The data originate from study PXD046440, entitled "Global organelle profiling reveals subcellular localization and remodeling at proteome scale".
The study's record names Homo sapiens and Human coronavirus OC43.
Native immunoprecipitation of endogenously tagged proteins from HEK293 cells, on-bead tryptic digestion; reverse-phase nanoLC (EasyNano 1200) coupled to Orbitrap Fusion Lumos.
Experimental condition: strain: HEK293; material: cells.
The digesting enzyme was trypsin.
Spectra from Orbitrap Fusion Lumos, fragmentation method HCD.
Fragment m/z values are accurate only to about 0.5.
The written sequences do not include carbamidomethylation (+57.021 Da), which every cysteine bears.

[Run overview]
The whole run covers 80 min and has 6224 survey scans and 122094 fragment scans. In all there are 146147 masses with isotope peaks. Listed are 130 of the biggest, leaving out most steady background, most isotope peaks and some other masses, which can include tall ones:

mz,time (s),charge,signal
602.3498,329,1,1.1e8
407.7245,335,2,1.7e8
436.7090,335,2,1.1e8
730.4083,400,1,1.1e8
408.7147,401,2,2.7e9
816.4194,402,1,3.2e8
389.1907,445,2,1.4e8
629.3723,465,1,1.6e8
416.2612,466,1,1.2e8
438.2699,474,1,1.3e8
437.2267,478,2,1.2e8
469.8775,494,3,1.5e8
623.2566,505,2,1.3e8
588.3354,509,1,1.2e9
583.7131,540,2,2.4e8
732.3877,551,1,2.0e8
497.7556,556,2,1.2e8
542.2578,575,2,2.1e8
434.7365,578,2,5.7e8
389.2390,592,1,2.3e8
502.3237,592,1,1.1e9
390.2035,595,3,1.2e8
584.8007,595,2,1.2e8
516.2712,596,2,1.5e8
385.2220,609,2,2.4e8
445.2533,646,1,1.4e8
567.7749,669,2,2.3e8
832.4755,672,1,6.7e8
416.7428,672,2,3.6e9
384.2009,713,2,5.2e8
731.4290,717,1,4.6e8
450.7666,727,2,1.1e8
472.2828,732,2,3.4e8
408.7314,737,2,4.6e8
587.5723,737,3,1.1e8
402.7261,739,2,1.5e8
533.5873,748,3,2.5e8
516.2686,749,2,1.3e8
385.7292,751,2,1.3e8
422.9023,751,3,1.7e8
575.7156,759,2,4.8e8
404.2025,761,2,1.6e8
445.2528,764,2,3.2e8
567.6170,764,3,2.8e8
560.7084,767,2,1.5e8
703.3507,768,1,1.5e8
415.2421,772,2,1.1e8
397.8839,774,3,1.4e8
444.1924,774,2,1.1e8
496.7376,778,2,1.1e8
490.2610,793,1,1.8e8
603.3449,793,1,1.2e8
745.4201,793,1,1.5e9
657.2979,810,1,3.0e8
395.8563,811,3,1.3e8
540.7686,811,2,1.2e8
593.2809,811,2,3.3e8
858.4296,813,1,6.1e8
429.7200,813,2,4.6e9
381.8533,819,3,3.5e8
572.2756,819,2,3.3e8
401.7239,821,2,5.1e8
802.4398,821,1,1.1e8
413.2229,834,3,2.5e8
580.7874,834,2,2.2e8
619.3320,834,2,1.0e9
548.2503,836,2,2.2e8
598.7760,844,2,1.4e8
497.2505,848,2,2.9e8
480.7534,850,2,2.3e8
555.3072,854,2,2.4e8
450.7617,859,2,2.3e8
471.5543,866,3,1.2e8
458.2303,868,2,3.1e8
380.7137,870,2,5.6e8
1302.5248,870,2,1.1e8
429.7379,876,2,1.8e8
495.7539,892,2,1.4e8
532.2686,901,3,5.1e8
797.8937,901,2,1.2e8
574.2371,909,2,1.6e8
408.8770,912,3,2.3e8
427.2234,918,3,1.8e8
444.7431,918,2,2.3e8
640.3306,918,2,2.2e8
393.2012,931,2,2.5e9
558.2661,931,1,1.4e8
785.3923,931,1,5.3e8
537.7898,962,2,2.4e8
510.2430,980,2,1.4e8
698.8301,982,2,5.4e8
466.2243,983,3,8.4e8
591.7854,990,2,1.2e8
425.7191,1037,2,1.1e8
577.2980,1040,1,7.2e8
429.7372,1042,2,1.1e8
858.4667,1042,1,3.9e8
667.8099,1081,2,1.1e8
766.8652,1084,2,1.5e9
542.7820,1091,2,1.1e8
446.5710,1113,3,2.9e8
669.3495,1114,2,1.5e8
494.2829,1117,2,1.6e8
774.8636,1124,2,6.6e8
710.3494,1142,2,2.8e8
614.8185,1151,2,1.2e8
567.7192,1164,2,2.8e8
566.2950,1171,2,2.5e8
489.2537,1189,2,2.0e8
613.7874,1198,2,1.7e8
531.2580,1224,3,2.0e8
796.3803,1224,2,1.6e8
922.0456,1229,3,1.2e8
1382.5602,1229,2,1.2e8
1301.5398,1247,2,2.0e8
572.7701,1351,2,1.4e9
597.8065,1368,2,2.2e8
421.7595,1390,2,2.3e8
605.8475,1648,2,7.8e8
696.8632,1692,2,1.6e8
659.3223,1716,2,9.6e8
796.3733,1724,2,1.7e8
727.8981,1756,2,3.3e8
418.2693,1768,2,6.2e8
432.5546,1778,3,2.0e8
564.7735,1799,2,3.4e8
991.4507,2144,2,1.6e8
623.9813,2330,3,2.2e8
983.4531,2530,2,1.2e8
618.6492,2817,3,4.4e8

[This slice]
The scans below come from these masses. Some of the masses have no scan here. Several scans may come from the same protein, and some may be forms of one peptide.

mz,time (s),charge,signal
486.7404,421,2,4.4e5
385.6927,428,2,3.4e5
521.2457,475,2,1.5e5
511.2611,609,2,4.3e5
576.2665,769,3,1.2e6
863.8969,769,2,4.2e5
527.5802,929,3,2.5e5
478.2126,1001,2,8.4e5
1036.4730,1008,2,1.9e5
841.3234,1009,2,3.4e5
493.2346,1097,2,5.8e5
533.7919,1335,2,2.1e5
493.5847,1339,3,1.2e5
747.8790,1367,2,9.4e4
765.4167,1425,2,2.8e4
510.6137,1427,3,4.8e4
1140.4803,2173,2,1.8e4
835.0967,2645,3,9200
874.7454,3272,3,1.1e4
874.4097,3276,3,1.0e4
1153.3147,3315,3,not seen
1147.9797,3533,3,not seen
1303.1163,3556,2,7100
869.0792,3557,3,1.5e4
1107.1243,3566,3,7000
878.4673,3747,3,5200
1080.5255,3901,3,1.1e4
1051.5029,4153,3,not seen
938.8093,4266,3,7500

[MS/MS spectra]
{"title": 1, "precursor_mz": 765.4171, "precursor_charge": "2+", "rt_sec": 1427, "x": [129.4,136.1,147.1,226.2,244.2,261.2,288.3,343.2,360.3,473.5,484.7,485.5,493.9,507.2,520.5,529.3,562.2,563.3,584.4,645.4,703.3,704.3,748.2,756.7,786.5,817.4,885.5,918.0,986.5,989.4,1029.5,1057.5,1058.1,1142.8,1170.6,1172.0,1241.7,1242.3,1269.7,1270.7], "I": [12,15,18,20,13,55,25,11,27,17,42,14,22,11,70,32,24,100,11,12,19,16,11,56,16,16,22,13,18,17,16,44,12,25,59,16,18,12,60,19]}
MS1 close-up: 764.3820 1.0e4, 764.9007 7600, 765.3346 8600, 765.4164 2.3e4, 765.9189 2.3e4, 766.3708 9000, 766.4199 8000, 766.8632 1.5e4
Candidate peptides:
- RSVADEQVTAIVNK [near certain, 99%]
From: Junctophilin-1 (JPH1, Q9HDC5)
Assignments:
b12: 1269.7
b11: 1170.6
precursor-H2O^2: 756.7
y2: 261.2
b10: 1057.5
b5: 529.3
y3: 360.3
b8: 885.5
b9^2: 493.9
b2-H2O: 226.2
b12 isotope: 1270.7
y1: 147.1
b9: 986.5
y4: 473.5
b7: 786.5
b2: 244.2
y6: 645.4
b3: 343.2

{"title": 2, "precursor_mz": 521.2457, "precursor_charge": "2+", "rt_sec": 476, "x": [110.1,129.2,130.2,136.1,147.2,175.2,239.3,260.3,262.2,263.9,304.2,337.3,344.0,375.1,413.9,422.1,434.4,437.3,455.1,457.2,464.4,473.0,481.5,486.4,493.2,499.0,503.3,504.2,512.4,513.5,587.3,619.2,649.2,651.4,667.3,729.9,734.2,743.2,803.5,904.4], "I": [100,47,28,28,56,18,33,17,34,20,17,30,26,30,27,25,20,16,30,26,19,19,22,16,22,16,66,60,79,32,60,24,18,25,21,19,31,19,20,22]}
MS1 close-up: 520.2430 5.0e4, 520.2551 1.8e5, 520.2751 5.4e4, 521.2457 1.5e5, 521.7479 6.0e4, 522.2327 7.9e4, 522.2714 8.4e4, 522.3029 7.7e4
Candidate peptides:
- HTTDPDIDK [near certain, 99%]
From: Serine/threonine-protein kinase RIO1 (RIOK1, Q9BRS2)
Assignments:
precursor-H2O^2: 512.4
y5: 587.3
y1: 147.2
y1-H2O: 129.2
y2: 262.2
b2: 239.3
y3: 375.1
b4: 455.1
y8: 904.4
b6: 667.3
y7: 803.5
b6-H2O: 649.2
b4-H2O: 437.3

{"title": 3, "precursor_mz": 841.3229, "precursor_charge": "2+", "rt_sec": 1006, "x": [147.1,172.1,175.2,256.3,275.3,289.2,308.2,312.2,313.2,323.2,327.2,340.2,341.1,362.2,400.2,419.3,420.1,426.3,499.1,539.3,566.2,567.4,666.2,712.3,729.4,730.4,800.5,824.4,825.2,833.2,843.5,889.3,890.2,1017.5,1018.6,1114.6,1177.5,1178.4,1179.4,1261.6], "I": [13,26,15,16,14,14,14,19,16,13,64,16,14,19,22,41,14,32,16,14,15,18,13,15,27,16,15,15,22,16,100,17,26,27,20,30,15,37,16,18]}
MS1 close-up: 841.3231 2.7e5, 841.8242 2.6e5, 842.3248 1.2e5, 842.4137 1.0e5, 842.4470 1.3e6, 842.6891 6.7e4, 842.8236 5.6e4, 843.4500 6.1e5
Candidate peptides:
- GNGEFCQCYM[Oxidation]GSQK [near certain, 99%]
From: Fibronectin type-III domain-containing protein 3A (FNDC3A, Q9Y2H6)
Assignments:
y4: 419.3
y8: 1017.5
y6: 729.4
b2: 172.1
y8 isotope: 1018.6
y3: 362.2
y7: 889.3
y6 isotope: 730.4
b4-H2O: 340.2
y9: 1177.5
y6-NH3: 712.3
y5: 566.2
y4 isotope: 420.1
y2: 275.3
y1: 147.1

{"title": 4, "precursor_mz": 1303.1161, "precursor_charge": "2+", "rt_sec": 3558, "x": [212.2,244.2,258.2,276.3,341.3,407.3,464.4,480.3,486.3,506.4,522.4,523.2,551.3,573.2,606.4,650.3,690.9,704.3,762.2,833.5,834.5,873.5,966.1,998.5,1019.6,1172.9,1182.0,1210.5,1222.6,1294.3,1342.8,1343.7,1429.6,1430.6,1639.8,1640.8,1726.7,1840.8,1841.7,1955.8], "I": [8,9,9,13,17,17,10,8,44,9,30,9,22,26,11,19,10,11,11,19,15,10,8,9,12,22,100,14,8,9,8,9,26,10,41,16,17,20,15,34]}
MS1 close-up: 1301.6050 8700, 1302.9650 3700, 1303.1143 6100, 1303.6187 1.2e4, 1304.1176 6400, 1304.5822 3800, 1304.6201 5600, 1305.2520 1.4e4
Candidate peptides:
- WGPPLVDGGSPISCYSVEMSPIEK [near certain, 99%]
From: Fibronectin type-III domain-containing protein 3A (FNDC3A, Q9Y2H6)
Assignments:
y22^2: 1182.0
y4: 486.3
y14: 1639.8
y18: 1955.8
y12: 1429.6
y5: 573.2
b5: 551.3
y17: 1840.8
b6: 650.3
y7: 833.5
y15: 1726.7
b3: 341.3
y14 isotope: 1640.8
y17 isotope: 1841.7
y23^2: 1210.5
y2: 276.3
y9: 1019.6
y6: 704.3
y12 isotope: 1430.6
b2: 244.2
precursor-H2O^2: 1294.3
y2-H2O: 258.2
y11: 1342.8

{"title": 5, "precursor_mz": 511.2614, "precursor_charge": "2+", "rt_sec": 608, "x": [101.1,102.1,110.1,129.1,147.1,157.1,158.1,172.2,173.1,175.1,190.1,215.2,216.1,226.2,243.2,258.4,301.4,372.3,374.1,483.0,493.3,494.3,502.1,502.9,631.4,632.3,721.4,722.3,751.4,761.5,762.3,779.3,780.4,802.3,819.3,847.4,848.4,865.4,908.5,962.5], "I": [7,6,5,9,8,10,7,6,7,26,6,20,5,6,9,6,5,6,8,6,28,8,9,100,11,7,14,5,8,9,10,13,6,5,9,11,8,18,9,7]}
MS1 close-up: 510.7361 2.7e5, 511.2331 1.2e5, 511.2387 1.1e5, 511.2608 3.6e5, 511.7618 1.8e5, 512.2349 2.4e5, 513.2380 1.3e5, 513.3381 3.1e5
Candidate peptides:
- RNGFGVSER [near certain, 99%]
From: Junctophilin-1 (JPH1, Q9HDC5)
Assignments:
y1: 175.1
y8: 865.4
b6: 631.4
b8: 847.4
y1-H2O: 157.1
a1: 129.1
a2: 243.2
precursor-H2O^2: 502.1
y3-NH3: 374.1
y7: 751.4

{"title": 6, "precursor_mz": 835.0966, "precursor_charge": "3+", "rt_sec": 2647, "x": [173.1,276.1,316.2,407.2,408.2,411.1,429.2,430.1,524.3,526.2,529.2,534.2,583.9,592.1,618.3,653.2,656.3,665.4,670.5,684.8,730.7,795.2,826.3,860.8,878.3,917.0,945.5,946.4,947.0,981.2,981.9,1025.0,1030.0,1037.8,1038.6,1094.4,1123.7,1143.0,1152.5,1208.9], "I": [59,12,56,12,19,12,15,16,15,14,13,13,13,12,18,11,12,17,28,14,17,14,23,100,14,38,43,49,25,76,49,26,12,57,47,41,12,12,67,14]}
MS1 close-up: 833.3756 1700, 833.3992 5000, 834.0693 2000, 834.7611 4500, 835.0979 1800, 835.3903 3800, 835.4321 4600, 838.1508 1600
Candidate peptides:
- TVDLLAGLGAERPETANTAQSPYK picked at isotope +1 [likely, 80%]
- TVDLLAGLGAERPETANTAQ[Deamidated]SPYK [long shot, 5%]
From: Trafficking protein particle complex subunit 10 (TRAPPC10, P48553)
Assignments, assuming the first:
y16^2: 860.8
y19^2: 981.2
a2: 173.1
y20^2: 1037.8
b3: 316.2
y18^2: 945.5
y21^2: 1094.4
y17^2: 917.0
b7: 670.5
b4: 429.2
b5-H2O: 524.3
b4-H2O: 411.1
y3: 407.2

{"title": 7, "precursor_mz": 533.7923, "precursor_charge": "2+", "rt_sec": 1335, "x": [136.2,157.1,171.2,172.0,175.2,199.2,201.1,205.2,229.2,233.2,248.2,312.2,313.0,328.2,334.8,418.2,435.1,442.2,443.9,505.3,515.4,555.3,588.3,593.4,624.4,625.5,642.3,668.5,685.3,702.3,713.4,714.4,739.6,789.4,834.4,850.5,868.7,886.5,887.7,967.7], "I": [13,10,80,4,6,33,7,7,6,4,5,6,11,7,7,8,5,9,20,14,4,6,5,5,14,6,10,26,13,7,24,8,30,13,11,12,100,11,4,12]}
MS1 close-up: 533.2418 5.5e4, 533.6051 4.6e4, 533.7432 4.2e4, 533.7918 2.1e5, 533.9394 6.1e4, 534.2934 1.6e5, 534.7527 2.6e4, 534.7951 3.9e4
Candidate peptides:
- VVEAYSGLTK [near certain, 99%]
From: ATP-dependent RNA helicase A (DHX9, Q08211)
Assignments:
y8: 868.7
a2: 171.2
b2: 199.2
y7: 739.6
y6: 668.5
y5: 505.3
imm. Y: 136.2
y8-H2O: 850.5
y9: 967.7
y4: 418.2
b3: 328.2
y6^2: 334.8
y2: 248.2
y8^2: 435.1

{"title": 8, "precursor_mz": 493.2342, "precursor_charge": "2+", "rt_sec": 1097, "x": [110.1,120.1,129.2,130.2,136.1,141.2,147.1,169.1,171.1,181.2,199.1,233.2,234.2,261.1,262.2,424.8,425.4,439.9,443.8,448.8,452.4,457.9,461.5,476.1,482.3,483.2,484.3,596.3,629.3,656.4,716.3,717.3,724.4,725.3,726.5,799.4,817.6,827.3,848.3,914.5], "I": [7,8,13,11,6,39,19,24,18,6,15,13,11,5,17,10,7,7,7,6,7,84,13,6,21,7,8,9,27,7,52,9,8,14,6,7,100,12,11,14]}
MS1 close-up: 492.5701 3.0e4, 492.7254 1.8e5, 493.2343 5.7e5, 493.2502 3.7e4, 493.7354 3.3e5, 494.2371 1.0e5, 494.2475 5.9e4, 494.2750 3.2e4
Candidate peptides:
- APTSFGYDK [near certain, 99%]
From: Interferon gamma receptor 1 (IFNGR1, P15260)
Assignments:
y7: 817.6
y8^2: 457.9
y6: 716.3
a2: 141.2
y5: 629.3
b2: 169.1
y4: 482.3
y1: 147.1
y2: 262.2
y8: 914.5
y1-H2O: 129.2
y6 isotope: 717.3
b7: 724.4
precursor-H2O^2: 484.3
imm. F: 120.1
y7-H2O: 799.4
y4 isotope: 483.2
imm. Y: 136.1
y8-H2O^2: 448.8

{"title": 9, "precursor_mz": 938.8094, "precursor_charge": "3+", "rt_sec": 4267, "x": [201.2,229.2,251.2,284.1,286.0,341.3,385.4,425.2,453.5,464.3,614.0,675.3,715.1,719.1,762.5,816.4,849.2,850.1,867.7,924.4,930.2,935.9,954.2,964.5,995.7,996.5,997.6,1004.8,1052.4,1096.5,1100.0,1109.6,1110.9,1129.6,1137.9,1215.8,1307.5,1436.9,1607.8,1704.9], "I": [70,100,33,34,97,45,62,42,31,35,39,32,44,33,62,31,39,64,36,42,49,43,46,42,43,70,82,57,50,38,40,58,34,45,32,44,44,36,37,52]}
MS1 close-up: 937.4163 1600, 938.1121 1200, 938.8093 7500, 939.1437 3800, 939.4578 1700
Candidate peptides:
- DLGVLDVIFHPTQ[Deamidated]PWVFSSGADGTVR [toss-up, 60%]
- DLGVLDVIFHPTQPWVFSSGADGTVR picked at isotope +1 [long shot, 15%]
From: Ribosome biogenesis protein BOP1 (BOP1, Q14137), if the peptide is right
Assignments, assuming the first:
b2: 229.2
b3: 286.0
a2: 201.2
y10: 996.5
y8: 762.5
b4: 385.4
b10: 1109.6
y19^2: 1052.4
b12: 1307.5
y22^2: 1215.8
y18^2: 995.7
y9^2: 425.2
y9: 849.2
b13: 1436.9
b13^2: 719.1
y7: 675.3

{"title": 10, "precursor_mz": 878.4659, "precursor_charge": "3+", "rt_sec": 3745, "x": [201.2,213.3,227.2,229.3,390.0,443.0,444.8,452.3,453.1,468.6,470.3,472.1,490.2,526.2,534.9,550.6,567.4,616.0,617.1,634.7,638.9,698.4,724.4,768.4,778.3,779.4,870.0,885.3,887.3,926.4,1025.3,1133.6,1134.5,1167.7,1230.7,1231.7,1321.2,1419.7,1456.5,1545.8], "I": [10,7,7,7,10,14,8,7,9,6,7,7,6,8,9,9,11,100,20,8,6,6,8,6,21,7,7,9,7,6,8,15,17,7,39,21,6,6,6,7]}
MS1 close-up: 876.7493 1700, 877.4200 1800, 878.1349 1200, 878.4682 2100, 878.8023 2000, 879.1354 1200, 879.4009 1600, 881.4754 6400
Candidate peptides:
- LVAGSTDQLLSAFVPPEEPPLQPAR picked at isotope +1 [long shot, 25%]
- LVAGSTDQ[Deamidated]LLSAFVPPEEPPLQPAR [long shot, 10%]
From: Ribosome biogenesis protein BOP1 (BOP1, Q14137), if the peptide is right
Assignments, assuming the first:
y11^2: 616.0
y11: 1230.7
y7: 778.3
y11 isotope: 1231.7
y10: 1133.6
b9^2: 443.0
y10^2 or y5-NH3: 567.4
y7^2: 390.0
y4-H2O: 453.1
b9: 885.3
b20^2: 1025.3
y7 isotope: 779.4
b2: 213.3

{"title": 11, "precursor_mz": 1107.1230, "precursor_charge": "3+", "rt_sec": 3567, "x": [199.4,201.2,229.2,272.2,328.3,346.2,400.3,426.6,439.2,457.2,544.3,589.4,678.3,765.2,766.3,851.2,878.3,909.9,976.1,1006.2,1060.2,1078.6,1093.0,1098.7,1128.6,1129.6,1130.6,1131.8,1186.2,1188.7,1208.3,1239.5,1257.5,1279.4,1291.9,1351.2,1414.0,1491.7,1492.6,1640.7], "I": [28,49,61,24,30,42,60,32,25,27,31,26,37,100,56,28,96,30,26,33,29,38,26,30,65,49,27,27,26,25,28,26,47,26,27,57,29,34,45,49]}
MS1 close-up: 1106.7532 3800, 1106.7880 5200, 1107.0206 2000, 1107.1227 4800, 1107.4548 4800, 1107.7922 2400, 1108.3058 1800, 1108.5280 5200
Candidate peptides:
- VEETDMEDEFEQPTM[Oxidation]SFESYLSYDQPR picked at isotope +1 [likely, 75%]
- VEETDM[Oxidation]EDEFEQPTMSFESYLSYDQPR picked at isotope +1 [long shot, 10%]
From: Elongin-A (ELOA, Q14241)
Assignments, assuming the first:
y6: 765.2
y7: 878.3
y9: 1128.6
b2: 229.2
y3: 400.3
y6 isotope: 766.3
y9 isotope: 1129.6
a2: 201.2
y10: 1257.5
b9: 1078.6
y5: 678.3
y12: 1491.7
y15-H2O^2: 909.9
b9-H2O: 1060.2
y10-H2O: 1239.5
y2: 272.2

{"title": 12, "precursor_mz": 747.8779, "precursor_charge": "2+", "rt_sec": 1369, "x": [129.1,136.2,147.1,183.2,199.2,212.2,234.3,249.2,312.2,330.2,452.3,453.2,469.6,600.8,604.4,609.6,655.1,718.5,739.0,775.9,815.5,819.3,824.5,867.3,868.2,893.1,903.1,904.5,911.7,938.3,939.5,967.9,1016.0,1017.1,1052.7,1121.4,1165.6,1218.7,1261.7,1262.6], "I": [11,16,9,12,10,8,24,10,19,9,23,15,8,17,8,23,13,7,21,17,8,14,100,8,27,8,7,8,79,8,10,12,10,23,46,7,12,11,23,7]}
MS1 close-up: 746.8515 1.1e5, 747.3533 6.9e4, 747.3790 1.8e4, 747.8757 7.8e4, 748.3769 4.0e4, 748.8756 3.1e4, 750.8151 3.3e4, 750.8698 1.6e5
Candidate peptides:
- ESLIGYRPTEDSK [very likely, 90%]
From: Interferon gamma receptor 1 (IFNGR1, P15260)
Assignments:
y9: 1052.7
y2: 234.3
b11: 1261.7
precursor-H2O^2: 739.0
b3-H2O: 312.2
imm. Y: 136.2
b7: 819.3
y10: 1165.6
y1-H2O: 129.1
b2-H2O: 199.2
b3: 330.2
y1: 147.1
y7-NH3: 815.5
b11 isotope: 1262.6

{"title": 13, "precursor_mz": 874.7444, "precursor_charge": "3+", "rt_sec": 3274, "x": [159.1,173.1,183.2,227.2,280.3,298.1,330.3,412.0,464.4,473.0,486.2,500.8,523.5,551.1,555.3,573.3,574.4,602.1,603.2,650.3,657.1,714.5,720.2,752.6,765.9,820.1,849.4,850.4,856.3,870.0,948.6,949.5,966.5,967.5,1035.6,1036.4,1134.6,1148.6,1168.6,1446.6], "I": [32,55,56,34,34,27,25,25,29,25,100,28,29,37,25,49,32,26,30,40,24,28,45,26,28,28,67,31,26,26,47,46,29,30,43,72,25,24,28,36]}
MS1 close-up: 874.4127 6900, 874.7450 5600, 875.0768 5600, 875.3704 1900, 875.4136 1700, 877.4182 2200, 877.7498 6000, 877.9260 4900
Candidate peptides:
- WGPPLVDGGSPISCYSVEM[Oxidation]SPIEK picked at isotope +1 [very likely, 90%]
From: Fibronectin type-III domain-containing protein 3A (FNDC3A, Q9Y2H6)
Assignments:
y4: 486.2
y19^2: 1036.4
y7: 849.4
y5: 573.3
y8: 948.6
y6: 720.2
y9: 1035.6
b6: 650.3
b5: 551.1
imm. W: 159.1
y7 isotope: 850.4
b10: 966.5
y12-H2O^2: 714.5
b8^2: 412.0
y5-H2O: 555.3

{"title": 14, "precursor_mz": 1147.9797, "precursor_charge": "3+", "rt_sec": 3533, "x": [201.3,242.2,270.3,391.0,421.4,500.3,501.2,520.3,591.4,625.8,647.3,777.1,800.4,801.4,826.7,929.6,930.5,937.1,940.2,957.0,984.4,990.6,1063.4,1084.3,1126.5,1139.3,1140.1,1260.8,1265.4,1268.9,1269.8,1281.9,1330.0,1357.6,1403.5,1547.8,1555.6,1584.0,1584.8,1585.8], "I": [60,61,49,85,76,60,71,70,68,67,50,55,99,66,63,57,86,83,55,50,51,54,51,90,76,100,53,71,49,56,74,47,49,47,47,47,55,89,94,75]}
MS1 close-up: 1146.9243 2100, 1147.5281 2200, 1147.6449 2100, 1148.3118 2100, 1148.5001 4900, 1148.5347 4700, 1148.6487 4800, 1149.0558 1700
Candidate peptides: no reliable match

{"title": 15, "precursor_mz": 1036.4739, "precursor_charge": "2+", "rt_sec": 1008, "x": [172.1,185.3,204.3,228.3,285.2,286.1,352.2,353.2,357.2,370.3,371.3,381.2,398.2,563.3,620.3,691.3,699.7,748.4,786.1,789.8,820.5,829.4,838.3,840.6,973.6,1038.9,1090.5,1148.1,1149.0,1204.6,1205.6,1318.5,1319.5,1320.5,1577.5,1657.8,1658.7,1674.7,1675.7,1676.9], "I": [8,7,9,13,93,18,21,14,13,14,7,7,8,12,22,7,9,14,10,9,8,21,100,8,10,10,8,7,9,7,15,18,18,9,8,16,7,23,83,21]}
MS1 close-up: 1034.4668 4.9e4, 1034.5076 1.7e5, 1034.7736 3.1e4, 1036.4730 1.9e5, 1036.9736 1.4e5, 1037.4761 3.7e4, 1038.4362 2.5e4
Candidate peptides:
- INGIPSGDGGGGGGGGNGAGGGSSQK [very likely, 90%]
From: Myotubularin-related protein 10 (MTMR10, Q9NXD2)
Assignments:
y22^2: 838.3
b3: 285.2
y22: 1674.7
y7: 620.3
y18: 1318.5
y18 isotope: 1319.5
a4: 370.3
y9: 748.4
b2: 228.3
y6: 563.3
y21^2: 789.8
b4: 398.2
a10: 840.6
y14: 1090.5
y21: 1577.5
b4-NH3: 381.2
y8: 691.3
y16: 1204.6

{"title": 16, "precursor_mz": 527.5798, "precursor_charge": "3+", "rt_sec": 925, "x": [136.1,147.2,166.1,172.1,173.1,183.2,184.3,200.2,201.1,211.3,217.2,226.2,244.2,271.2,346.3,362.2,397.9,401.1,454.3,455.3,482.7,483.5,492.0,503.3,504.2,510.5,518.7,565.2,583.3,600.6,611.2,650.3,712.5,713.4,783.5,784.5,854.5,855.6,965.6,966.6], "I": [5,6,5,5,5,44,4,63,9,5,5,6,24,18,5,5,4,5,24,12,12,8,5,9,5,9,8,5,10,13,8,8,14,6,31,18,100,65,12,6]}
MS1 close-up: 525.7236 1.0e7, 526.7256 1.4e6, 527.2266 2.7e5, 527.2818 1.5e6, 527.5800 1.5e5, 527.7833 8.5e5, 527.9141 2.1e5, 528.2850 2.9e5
Candidate peptides:
- RHGYGCTVFPDGSK [very likely, 90%]
From: Junctophilin-1 (JPH1, Q9HDC5)
Assignments:
y5: 503.3
y6: 650.3
y1: 147.2
y2-NH3: 217.2
imm. Y: 136.1

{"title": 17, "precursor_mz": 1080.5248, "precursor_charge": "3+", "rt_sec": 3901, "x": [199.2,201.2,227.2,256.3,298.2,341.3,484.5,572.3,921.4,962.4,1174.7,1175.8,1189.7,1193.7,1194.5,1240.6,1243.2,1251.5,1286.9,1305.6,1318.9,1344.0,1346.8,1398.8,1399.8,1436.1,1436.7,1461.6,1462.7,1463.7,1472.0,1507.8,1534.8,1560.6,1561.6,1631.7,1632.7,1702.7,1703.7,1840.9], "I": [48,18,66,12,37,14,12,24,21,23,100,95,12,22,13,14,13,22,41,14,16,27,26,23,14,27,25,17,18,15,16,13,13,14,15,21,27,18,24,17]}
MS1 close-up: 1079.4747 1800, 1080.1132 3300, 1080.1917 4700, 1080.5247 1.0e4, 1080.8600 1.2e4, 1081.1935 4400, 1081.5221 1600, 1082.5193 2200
Candidate peptides:
- LLAAGQLADALSQ[Deamidated]FHAAVDGDPDNYIAYYR [toss-up, 45%]
- LLAAGQ[Deamidated]LADALSQFHAAVDGDPDNYIAYYR [long shot, 10%]
From: DnaJ homolog subfamily C member 3 (DNAJC3, Q13217), if the peptide is right
Assignments, assuming the first:
y9: 1174.7
b2: 227.2
a2: 199.2
y23^2: 1286.9
b3: 298.2
y24^2: 1344.0
y14 isotope: 1632.7
y26^2: 1436.1
y11: 1346.8
y4: 572.3
y15 isotope: 1703.7
y7: 962.4
y25-H2O^2: 1398.8
y22^2: 1251.5
y14: 1631.7
y15: 1702.7
y27-H2O^2: 1462.7
y12: 1461.6
y27^2: 1472.0
y13 isotope: 1561.6
a4: 341.3
y13: 1560.6

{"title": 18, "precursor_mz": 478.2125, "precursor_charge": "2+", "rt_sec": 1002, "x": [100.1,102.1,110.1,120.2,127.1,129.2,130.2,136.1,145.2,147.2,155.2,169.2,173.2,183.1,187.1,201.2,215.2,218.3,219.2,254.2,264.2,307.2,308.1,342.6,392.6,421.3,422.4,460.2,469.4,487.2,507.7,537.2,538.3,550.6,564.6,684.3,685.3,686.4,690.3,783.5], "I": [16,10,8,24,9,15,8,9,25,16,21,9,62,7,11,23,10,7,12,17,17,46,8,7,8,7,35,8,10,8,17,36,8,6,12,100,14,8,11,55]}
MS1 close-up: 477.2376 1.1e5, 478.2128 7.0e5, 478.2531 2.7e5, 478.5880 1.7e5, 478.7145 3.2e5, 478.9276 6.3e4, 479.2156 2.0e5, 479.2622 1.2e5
Candidate peptides:
- ATVFDDCK [near certain, 99%]
From: Syntaxin-binding protein 3 (STXBP3, O00186)
Assignments:
y5: 684.3
b2: 173.2
y6: 783.5
y2: 307.2
y4: 537.2
y3: 422.4
a2: 145.2
imm. F: 120.2
b2-H2O: 155.2
b3-H2O: 254.2
y1: 147.2
y1-H2O: 129.2
y5 isotope: 685.3
precursor-H2O^2: 469.4
y4 isotope: 538.3
y5^2: 342.6

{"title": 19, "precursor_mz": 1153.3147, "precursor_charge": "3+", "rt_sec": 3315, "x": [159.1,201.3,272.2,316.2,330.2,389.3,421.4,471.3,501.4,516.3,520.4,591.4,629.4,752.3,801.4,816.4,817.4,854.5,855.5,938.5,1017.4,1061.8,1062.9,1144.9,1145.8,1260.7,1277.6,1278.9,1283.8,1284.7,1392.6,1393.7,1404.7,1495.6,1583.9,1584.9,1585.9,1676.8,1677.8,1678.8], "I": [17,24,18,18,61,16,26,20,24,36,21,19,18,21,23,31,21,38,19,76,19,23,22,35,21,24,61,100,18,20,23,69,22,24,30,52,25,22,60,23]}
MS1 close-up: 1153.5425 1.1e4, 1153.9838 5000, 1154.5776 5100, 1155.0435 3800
Candidate peptides: unknown

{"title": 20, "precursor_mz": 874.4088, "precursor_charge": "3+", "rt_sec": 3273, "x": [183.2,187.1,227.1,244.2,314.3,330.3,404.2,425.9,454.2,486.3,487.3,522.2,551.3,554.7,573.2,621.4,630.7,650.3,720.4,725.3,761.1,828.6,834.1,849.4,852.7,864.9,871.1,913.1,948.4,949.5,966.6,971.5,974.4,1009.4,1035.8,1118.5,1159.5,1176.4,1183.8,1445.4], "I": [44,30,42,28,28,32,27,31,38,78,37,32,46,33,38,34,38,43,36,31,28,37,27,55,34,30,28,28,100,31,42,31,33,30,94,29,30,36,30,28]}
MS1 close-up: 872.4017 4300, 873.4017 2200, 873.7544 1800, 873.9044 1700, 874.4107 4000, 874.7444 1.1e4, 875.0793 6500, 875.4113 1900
Compared with scan 4, the neutral mass is about 15.99 Da heavier. Recurring here: scan 4's b2, b5, b6, y4 and y5. Moved by the same mass: that scan's y6 to 720.4, y7 to 849.4, y12 to 1445.4.
Candidate peptides:
- WGPPLVDGGSPISCYSVEM[Oxidation]SPIEK [very likely, 90%]
From: Fibronectin type-III domain-containing protein 3A (FNDC3A, Q9Y2H6)
Assignments:
y8: 948.4
y19^2 or y9: 1035.8
y4: 486.3
y7: 849.4
b5: 551.3
b6: 650.3
b10: 966.6
y5: 573.2
y14^2: 828.6
y6: 720.4
y8 isotope: 949.5
b2: 244.2
y12: 1445.4

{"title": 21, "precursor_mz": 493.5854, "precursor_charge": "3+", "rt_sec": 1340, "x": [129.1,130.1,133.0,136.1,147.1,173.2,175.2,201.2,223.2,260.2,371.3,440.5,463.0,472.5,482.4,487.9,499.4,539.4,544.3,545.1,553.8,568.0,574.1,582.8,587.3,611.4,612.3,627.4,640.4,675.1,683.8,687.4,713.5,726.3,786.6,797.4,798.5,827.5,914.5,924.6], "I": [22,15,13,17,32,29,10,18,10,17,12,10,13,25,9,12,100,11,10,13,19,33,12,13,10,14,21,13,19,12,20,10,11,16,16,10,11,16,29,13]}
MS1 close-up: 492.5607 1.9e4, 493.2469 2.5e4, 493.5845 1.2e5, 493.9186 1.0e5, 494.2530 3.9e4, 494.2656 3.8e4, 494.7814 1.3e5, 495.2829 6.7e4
Candidate peptides:
- CPSPINEHNGLIK [near certain, 99%]
From: Fibronectin type-III domain-containing protein 3A (FNDC3A, Q9Y2H6)
Assignments:
y10^2: 568.0
y1: 147.1
y1-H2O: 129.1
b10^2: 553.8
y2: 260.2
y11^2: 611.4
y8^2: 463.0
y8: 924.6
a1: 133.0
precursor-H2O^3: 487.9
b7: 798.5
y5: 544.3
y12^3: 440.5

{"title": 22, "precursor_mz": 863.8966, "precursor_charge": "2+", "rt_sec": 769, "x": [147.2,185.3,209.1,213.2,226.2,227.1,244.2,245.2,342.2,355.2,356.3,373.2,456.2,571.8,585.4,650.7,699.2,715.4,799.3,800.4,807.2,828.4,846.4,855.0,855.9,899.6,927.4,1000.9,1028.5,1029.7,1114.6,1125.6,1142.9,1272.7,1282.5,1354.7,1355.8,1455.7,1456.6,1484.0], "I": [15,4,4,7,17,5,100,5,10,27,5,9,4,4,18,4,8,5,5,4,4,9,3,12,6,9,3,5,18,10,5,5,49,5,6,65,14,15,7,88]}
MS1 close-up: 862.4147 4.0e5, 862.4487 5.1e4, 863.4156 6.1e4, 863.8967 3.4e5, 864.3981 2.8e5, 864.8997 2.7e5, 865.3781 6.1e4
Candidate peptides:
- LANEERDAENPDEPK [near certain, 99%]
From: Rab3 GTPase-activating protein non-catalytic subunit (RAB3GAP2, Q9H2M9)
Assignments:
y2: 244.2
b12: 1354.7
y3-H2O: 355.2
y5: 585.4
b9: 1028.5
y2-H2O: 226.2
a13: 1455.7
y1: 147.2
b12 isotope: 1355.8
precursor-H2O^2: 855.0
b9 isotope: 1029.7
y7 or b7: 828.4
y8 or b8: 899.6
y3: 373.2
b10-NH3: 1125.6
a10: 1114.6
b2: 185.3
b10^2: 571.8

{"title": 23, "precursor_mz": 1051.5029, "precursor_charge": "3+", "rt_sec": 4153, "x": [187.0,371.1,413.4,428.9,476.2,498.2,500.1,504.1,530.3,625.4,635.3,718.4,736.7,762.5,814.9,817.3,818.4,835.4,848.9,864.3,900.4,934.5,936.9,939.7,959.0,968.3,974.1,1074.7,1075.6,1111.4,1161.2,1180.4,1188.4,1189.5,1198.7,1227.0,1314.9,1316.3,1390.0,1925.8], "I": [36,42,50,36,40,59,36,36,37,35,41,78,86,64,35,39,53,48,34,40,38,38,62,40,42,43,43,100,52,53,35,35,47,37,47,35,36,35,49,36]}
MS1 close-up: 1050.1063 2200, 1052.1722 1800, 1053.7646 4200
Candidate peptides:
- AFADALEVIPMALSENSGM[Oxidation]NPIQTMTEVR picked at isotope +1 [toss-up, 45%]
- AFADALEVIPM[Oxidation]ALSENSGMN[Deamidated]PIQTMTEVR [long shot, 15%]
- AFADALEVIPMALSENSGM[Oxidation]N[Deamidated]PIQTMTEVR [long shot, 15%]
- AFADALEVIPMALSEN[Deamidated]SGM[Oxidation]NPIQTMTEVR [long shot, 10%]
From: T-complex protein 1 subunit epsilon (CCT5, P48643)
Assignments, assuming the first:
y9: 1074.7
b7: 718.4
y20^2: 1111.4
y9 isotope: 1075.6
y10: 1188.4
y5: 635.3
y7: 864.3
b5: 476.2
b8: 817.3
y10 isotope: 1189.5
y4: 504.1

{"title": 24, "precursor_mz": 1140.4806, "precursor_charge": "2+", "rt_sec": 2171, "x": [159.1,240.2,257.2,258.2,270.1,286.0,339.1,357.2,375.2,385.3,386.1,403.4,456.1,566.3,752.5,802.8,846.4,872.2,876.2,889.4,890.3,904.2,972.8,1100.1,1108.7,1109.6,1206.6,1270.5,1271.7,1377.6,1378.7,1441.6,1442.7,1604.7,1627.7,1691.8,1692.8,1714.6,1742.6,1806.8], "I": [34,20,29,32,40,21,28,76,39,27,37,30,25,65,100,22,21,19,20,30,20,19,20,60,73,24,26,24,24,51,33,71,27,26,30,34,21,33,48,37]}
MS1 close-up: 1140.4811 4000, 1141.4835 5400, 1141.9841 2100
Candidate peptides:
- ASESVDSYGNSFM[Oxidation]HWYQQK [near certain, 99%]
Assignments:
y5: 752.5
b4-H2O: 357.2
y11: 1441.6
y4: 566.3
b3-H2O: 270.1
b4: 375.2
y14: 1806.8
y13: 1691.8
b15: 1714.6
y3: 403.4
y6: 889.4
y2-H2O: 257.2
y11 isotope: 1442.7
y3-H2O: 385.3
y12: 1604.7
b5-H2O: 456.1
y9: 1270.5
y12^2: 802.8
y13^2: 846.4
y13 isotope: 1692.8
y6 isotope: 890.3
y14^2: 904.2

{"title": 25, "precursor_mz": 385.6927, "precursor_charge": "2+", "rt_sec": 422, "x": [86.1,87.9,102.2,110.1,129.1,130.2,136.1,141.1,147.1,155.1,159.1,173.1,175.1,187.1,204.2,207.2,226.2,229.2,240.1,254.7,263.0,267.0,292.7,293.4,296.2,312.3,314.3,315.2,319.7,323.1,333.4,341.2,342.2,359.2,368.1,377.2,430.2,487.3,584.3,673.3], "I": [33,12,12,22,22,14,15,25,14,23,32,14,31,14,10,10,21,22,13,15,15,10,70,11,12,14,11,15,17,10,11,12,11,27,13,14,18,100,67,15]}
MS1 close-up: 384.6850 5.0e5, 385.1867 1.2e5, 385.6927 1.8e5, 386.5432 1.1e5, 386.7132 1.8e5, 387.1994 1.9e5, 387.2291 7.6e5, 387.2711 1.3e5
Candidate peptides:
- GEPGAPSR [near certain, 99%]
From: Uncharacterized protein C6orf47 (C6orf47, O95873)
Assignments:
y5: 487.3
y6^2: 292.7
y6: 584.3
a2: 159.1
y1: 175.1
y3: 359.2
y4: 430.2
b2: 187.1
b4: 341.2
b4-H2O: 323.1

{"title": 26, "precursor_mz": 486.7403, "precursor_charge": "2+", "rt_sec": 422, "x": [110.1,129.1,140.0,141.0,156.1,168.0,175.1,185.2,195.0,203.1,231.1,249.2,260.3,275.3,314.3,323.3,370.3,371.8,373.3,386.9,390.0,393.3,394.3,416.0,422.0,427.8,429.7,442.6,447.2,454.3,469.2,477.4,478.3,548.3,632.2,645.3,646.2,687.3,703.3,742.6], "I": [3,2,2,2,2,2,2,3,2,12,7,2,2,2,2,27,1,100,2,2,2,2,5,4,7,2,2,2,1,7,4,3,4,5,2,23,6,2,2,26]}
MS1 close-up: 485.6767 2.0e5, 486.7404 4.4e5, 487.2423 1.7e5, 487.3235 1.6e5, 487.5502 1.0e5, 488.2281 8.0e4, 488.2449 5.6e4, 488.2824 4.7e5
Candidate peptides:
- TEPPASTNR [near certain, 99%]
From: Fibronectin type-III domain-containing protein 3A (FNDC3A, Q9Y2H6)
Assignments:
y7^2: 371.8
y6^2: 323.3
y7: 742.6
y6: 645.3
a2: 203.1
b2: 231.1
y6 isotope: 646.2
y5: 548.3
y4: 477.4

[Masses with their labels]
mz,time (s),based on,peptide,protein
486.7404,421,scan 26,TEPPASTNR,FNDC3A
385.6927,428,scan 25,GEPGAPSR,C6orf47
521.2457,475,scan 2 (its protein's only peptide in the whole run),HTTDPDIDK,RIOK1 (rests on one peptide)
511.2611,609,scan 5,RNGFGVSER,JPH1
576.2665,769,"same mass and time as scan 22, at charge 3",LANEERDAENPDEPK,RAB3GAP2
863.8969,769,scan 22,LANEERDAENPDEPK,RAB3GAP2
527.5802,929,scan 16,RHGYGCTVFPDGSK,JPH1
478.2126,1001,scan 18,ATVFDDCK,STXBP3
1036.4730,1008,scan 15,INGIPSGDGGGGGGGGNGAGGGSSQK,MTMR10
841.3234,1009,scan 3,GNGEFCQCYM[Oxidation]GSQK,FNDC3A
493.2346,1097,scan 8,APTSFGYDK,IFNGR1
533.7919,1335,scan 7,VVEAYSGLTK,DHX9
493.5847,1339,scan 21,CPSPINEHNGLIK,FNDC3A
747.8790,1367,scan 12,ESLIGYRPTEDSK,IFNGR1
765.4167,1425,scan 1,RSVADEQVTAIVNK,JPH1
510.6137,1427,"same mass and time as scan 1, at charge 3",RSVADEQVTAIVNK,JPH1
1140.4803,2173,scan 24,ASESVDSYGNSFM[Oxidation]HWYQQK,-
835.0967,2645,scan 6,TVDLLAGLGAERPETANTAQSPYK picked at isotope +1 (uncertain),TRAPPC10
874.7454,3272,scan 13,WGPPLVDGGSPISCYSVEM[Oxidation]SPIEK picked at isotope +1,FNDC3A
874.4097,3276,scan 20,WGPPLVDGGSPISCYSVEM[Oxidation]SPIEK,FNDC3A
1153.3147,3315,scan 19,not assigned,-
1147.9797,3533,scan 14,not assigned,-
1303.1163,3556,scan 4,WGPPLVDGGSPISCYSVEMSPIEK,FNDC3A
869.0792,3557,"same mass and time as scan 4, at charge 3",WGPPLVDGGSPISCYSVEMSPIEK,FNDC3A
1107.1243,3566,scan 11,VEETDMEDEFEQPTM[Oxidation]SFESYLSYDQPR picked at isotope +1 (site uncertain),ELOA
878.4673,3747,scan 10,LVAGSTDQLLSAFVPPEEPPLQPAR picked at isotope +1 (only a guess),"BOP1, if the peptide is right"
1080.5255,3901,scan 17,LLAAGQLADALSQ[Deamidated]FHAAVDGDPDNYIAYYR (only a guess),"DNAJC3, if the peptide is right"
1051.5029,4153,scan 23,AFADALEVIPMALSENSGM[Oxidation]NPIQTMTEVR picked at isotope +1 (modification uncertain),CCT5
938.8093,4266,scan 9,DLGVLDVIFHPTQ[Deamidated]PWVFSSGADGTVR (uncertain),"BOP1, if the peptide is right"

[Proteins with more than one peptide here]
- Scans 1, 5 and 16: 3 peptides of Junctophilin-1 (JPH1, Q9HDC5). These scans cover residues 290-298, 313-326 and 499-512 of its 661 residues.
- Scans 3, 4, 13, 20, 21 and 26: 4 peptides of Fibronectin type-III domain-containing protein 3A (FNDC3A, Q9Y2H6). These scans cover residues 211-223, 413-426, 683-706 and 1148-1156 of its 1198 residues.
- Scans 8 and 12: 2 peptides of Interferon gamma receptor 1 (IFNGR1, P15260). These scans cover residues 451-459 and 474-486 of its 489 residues.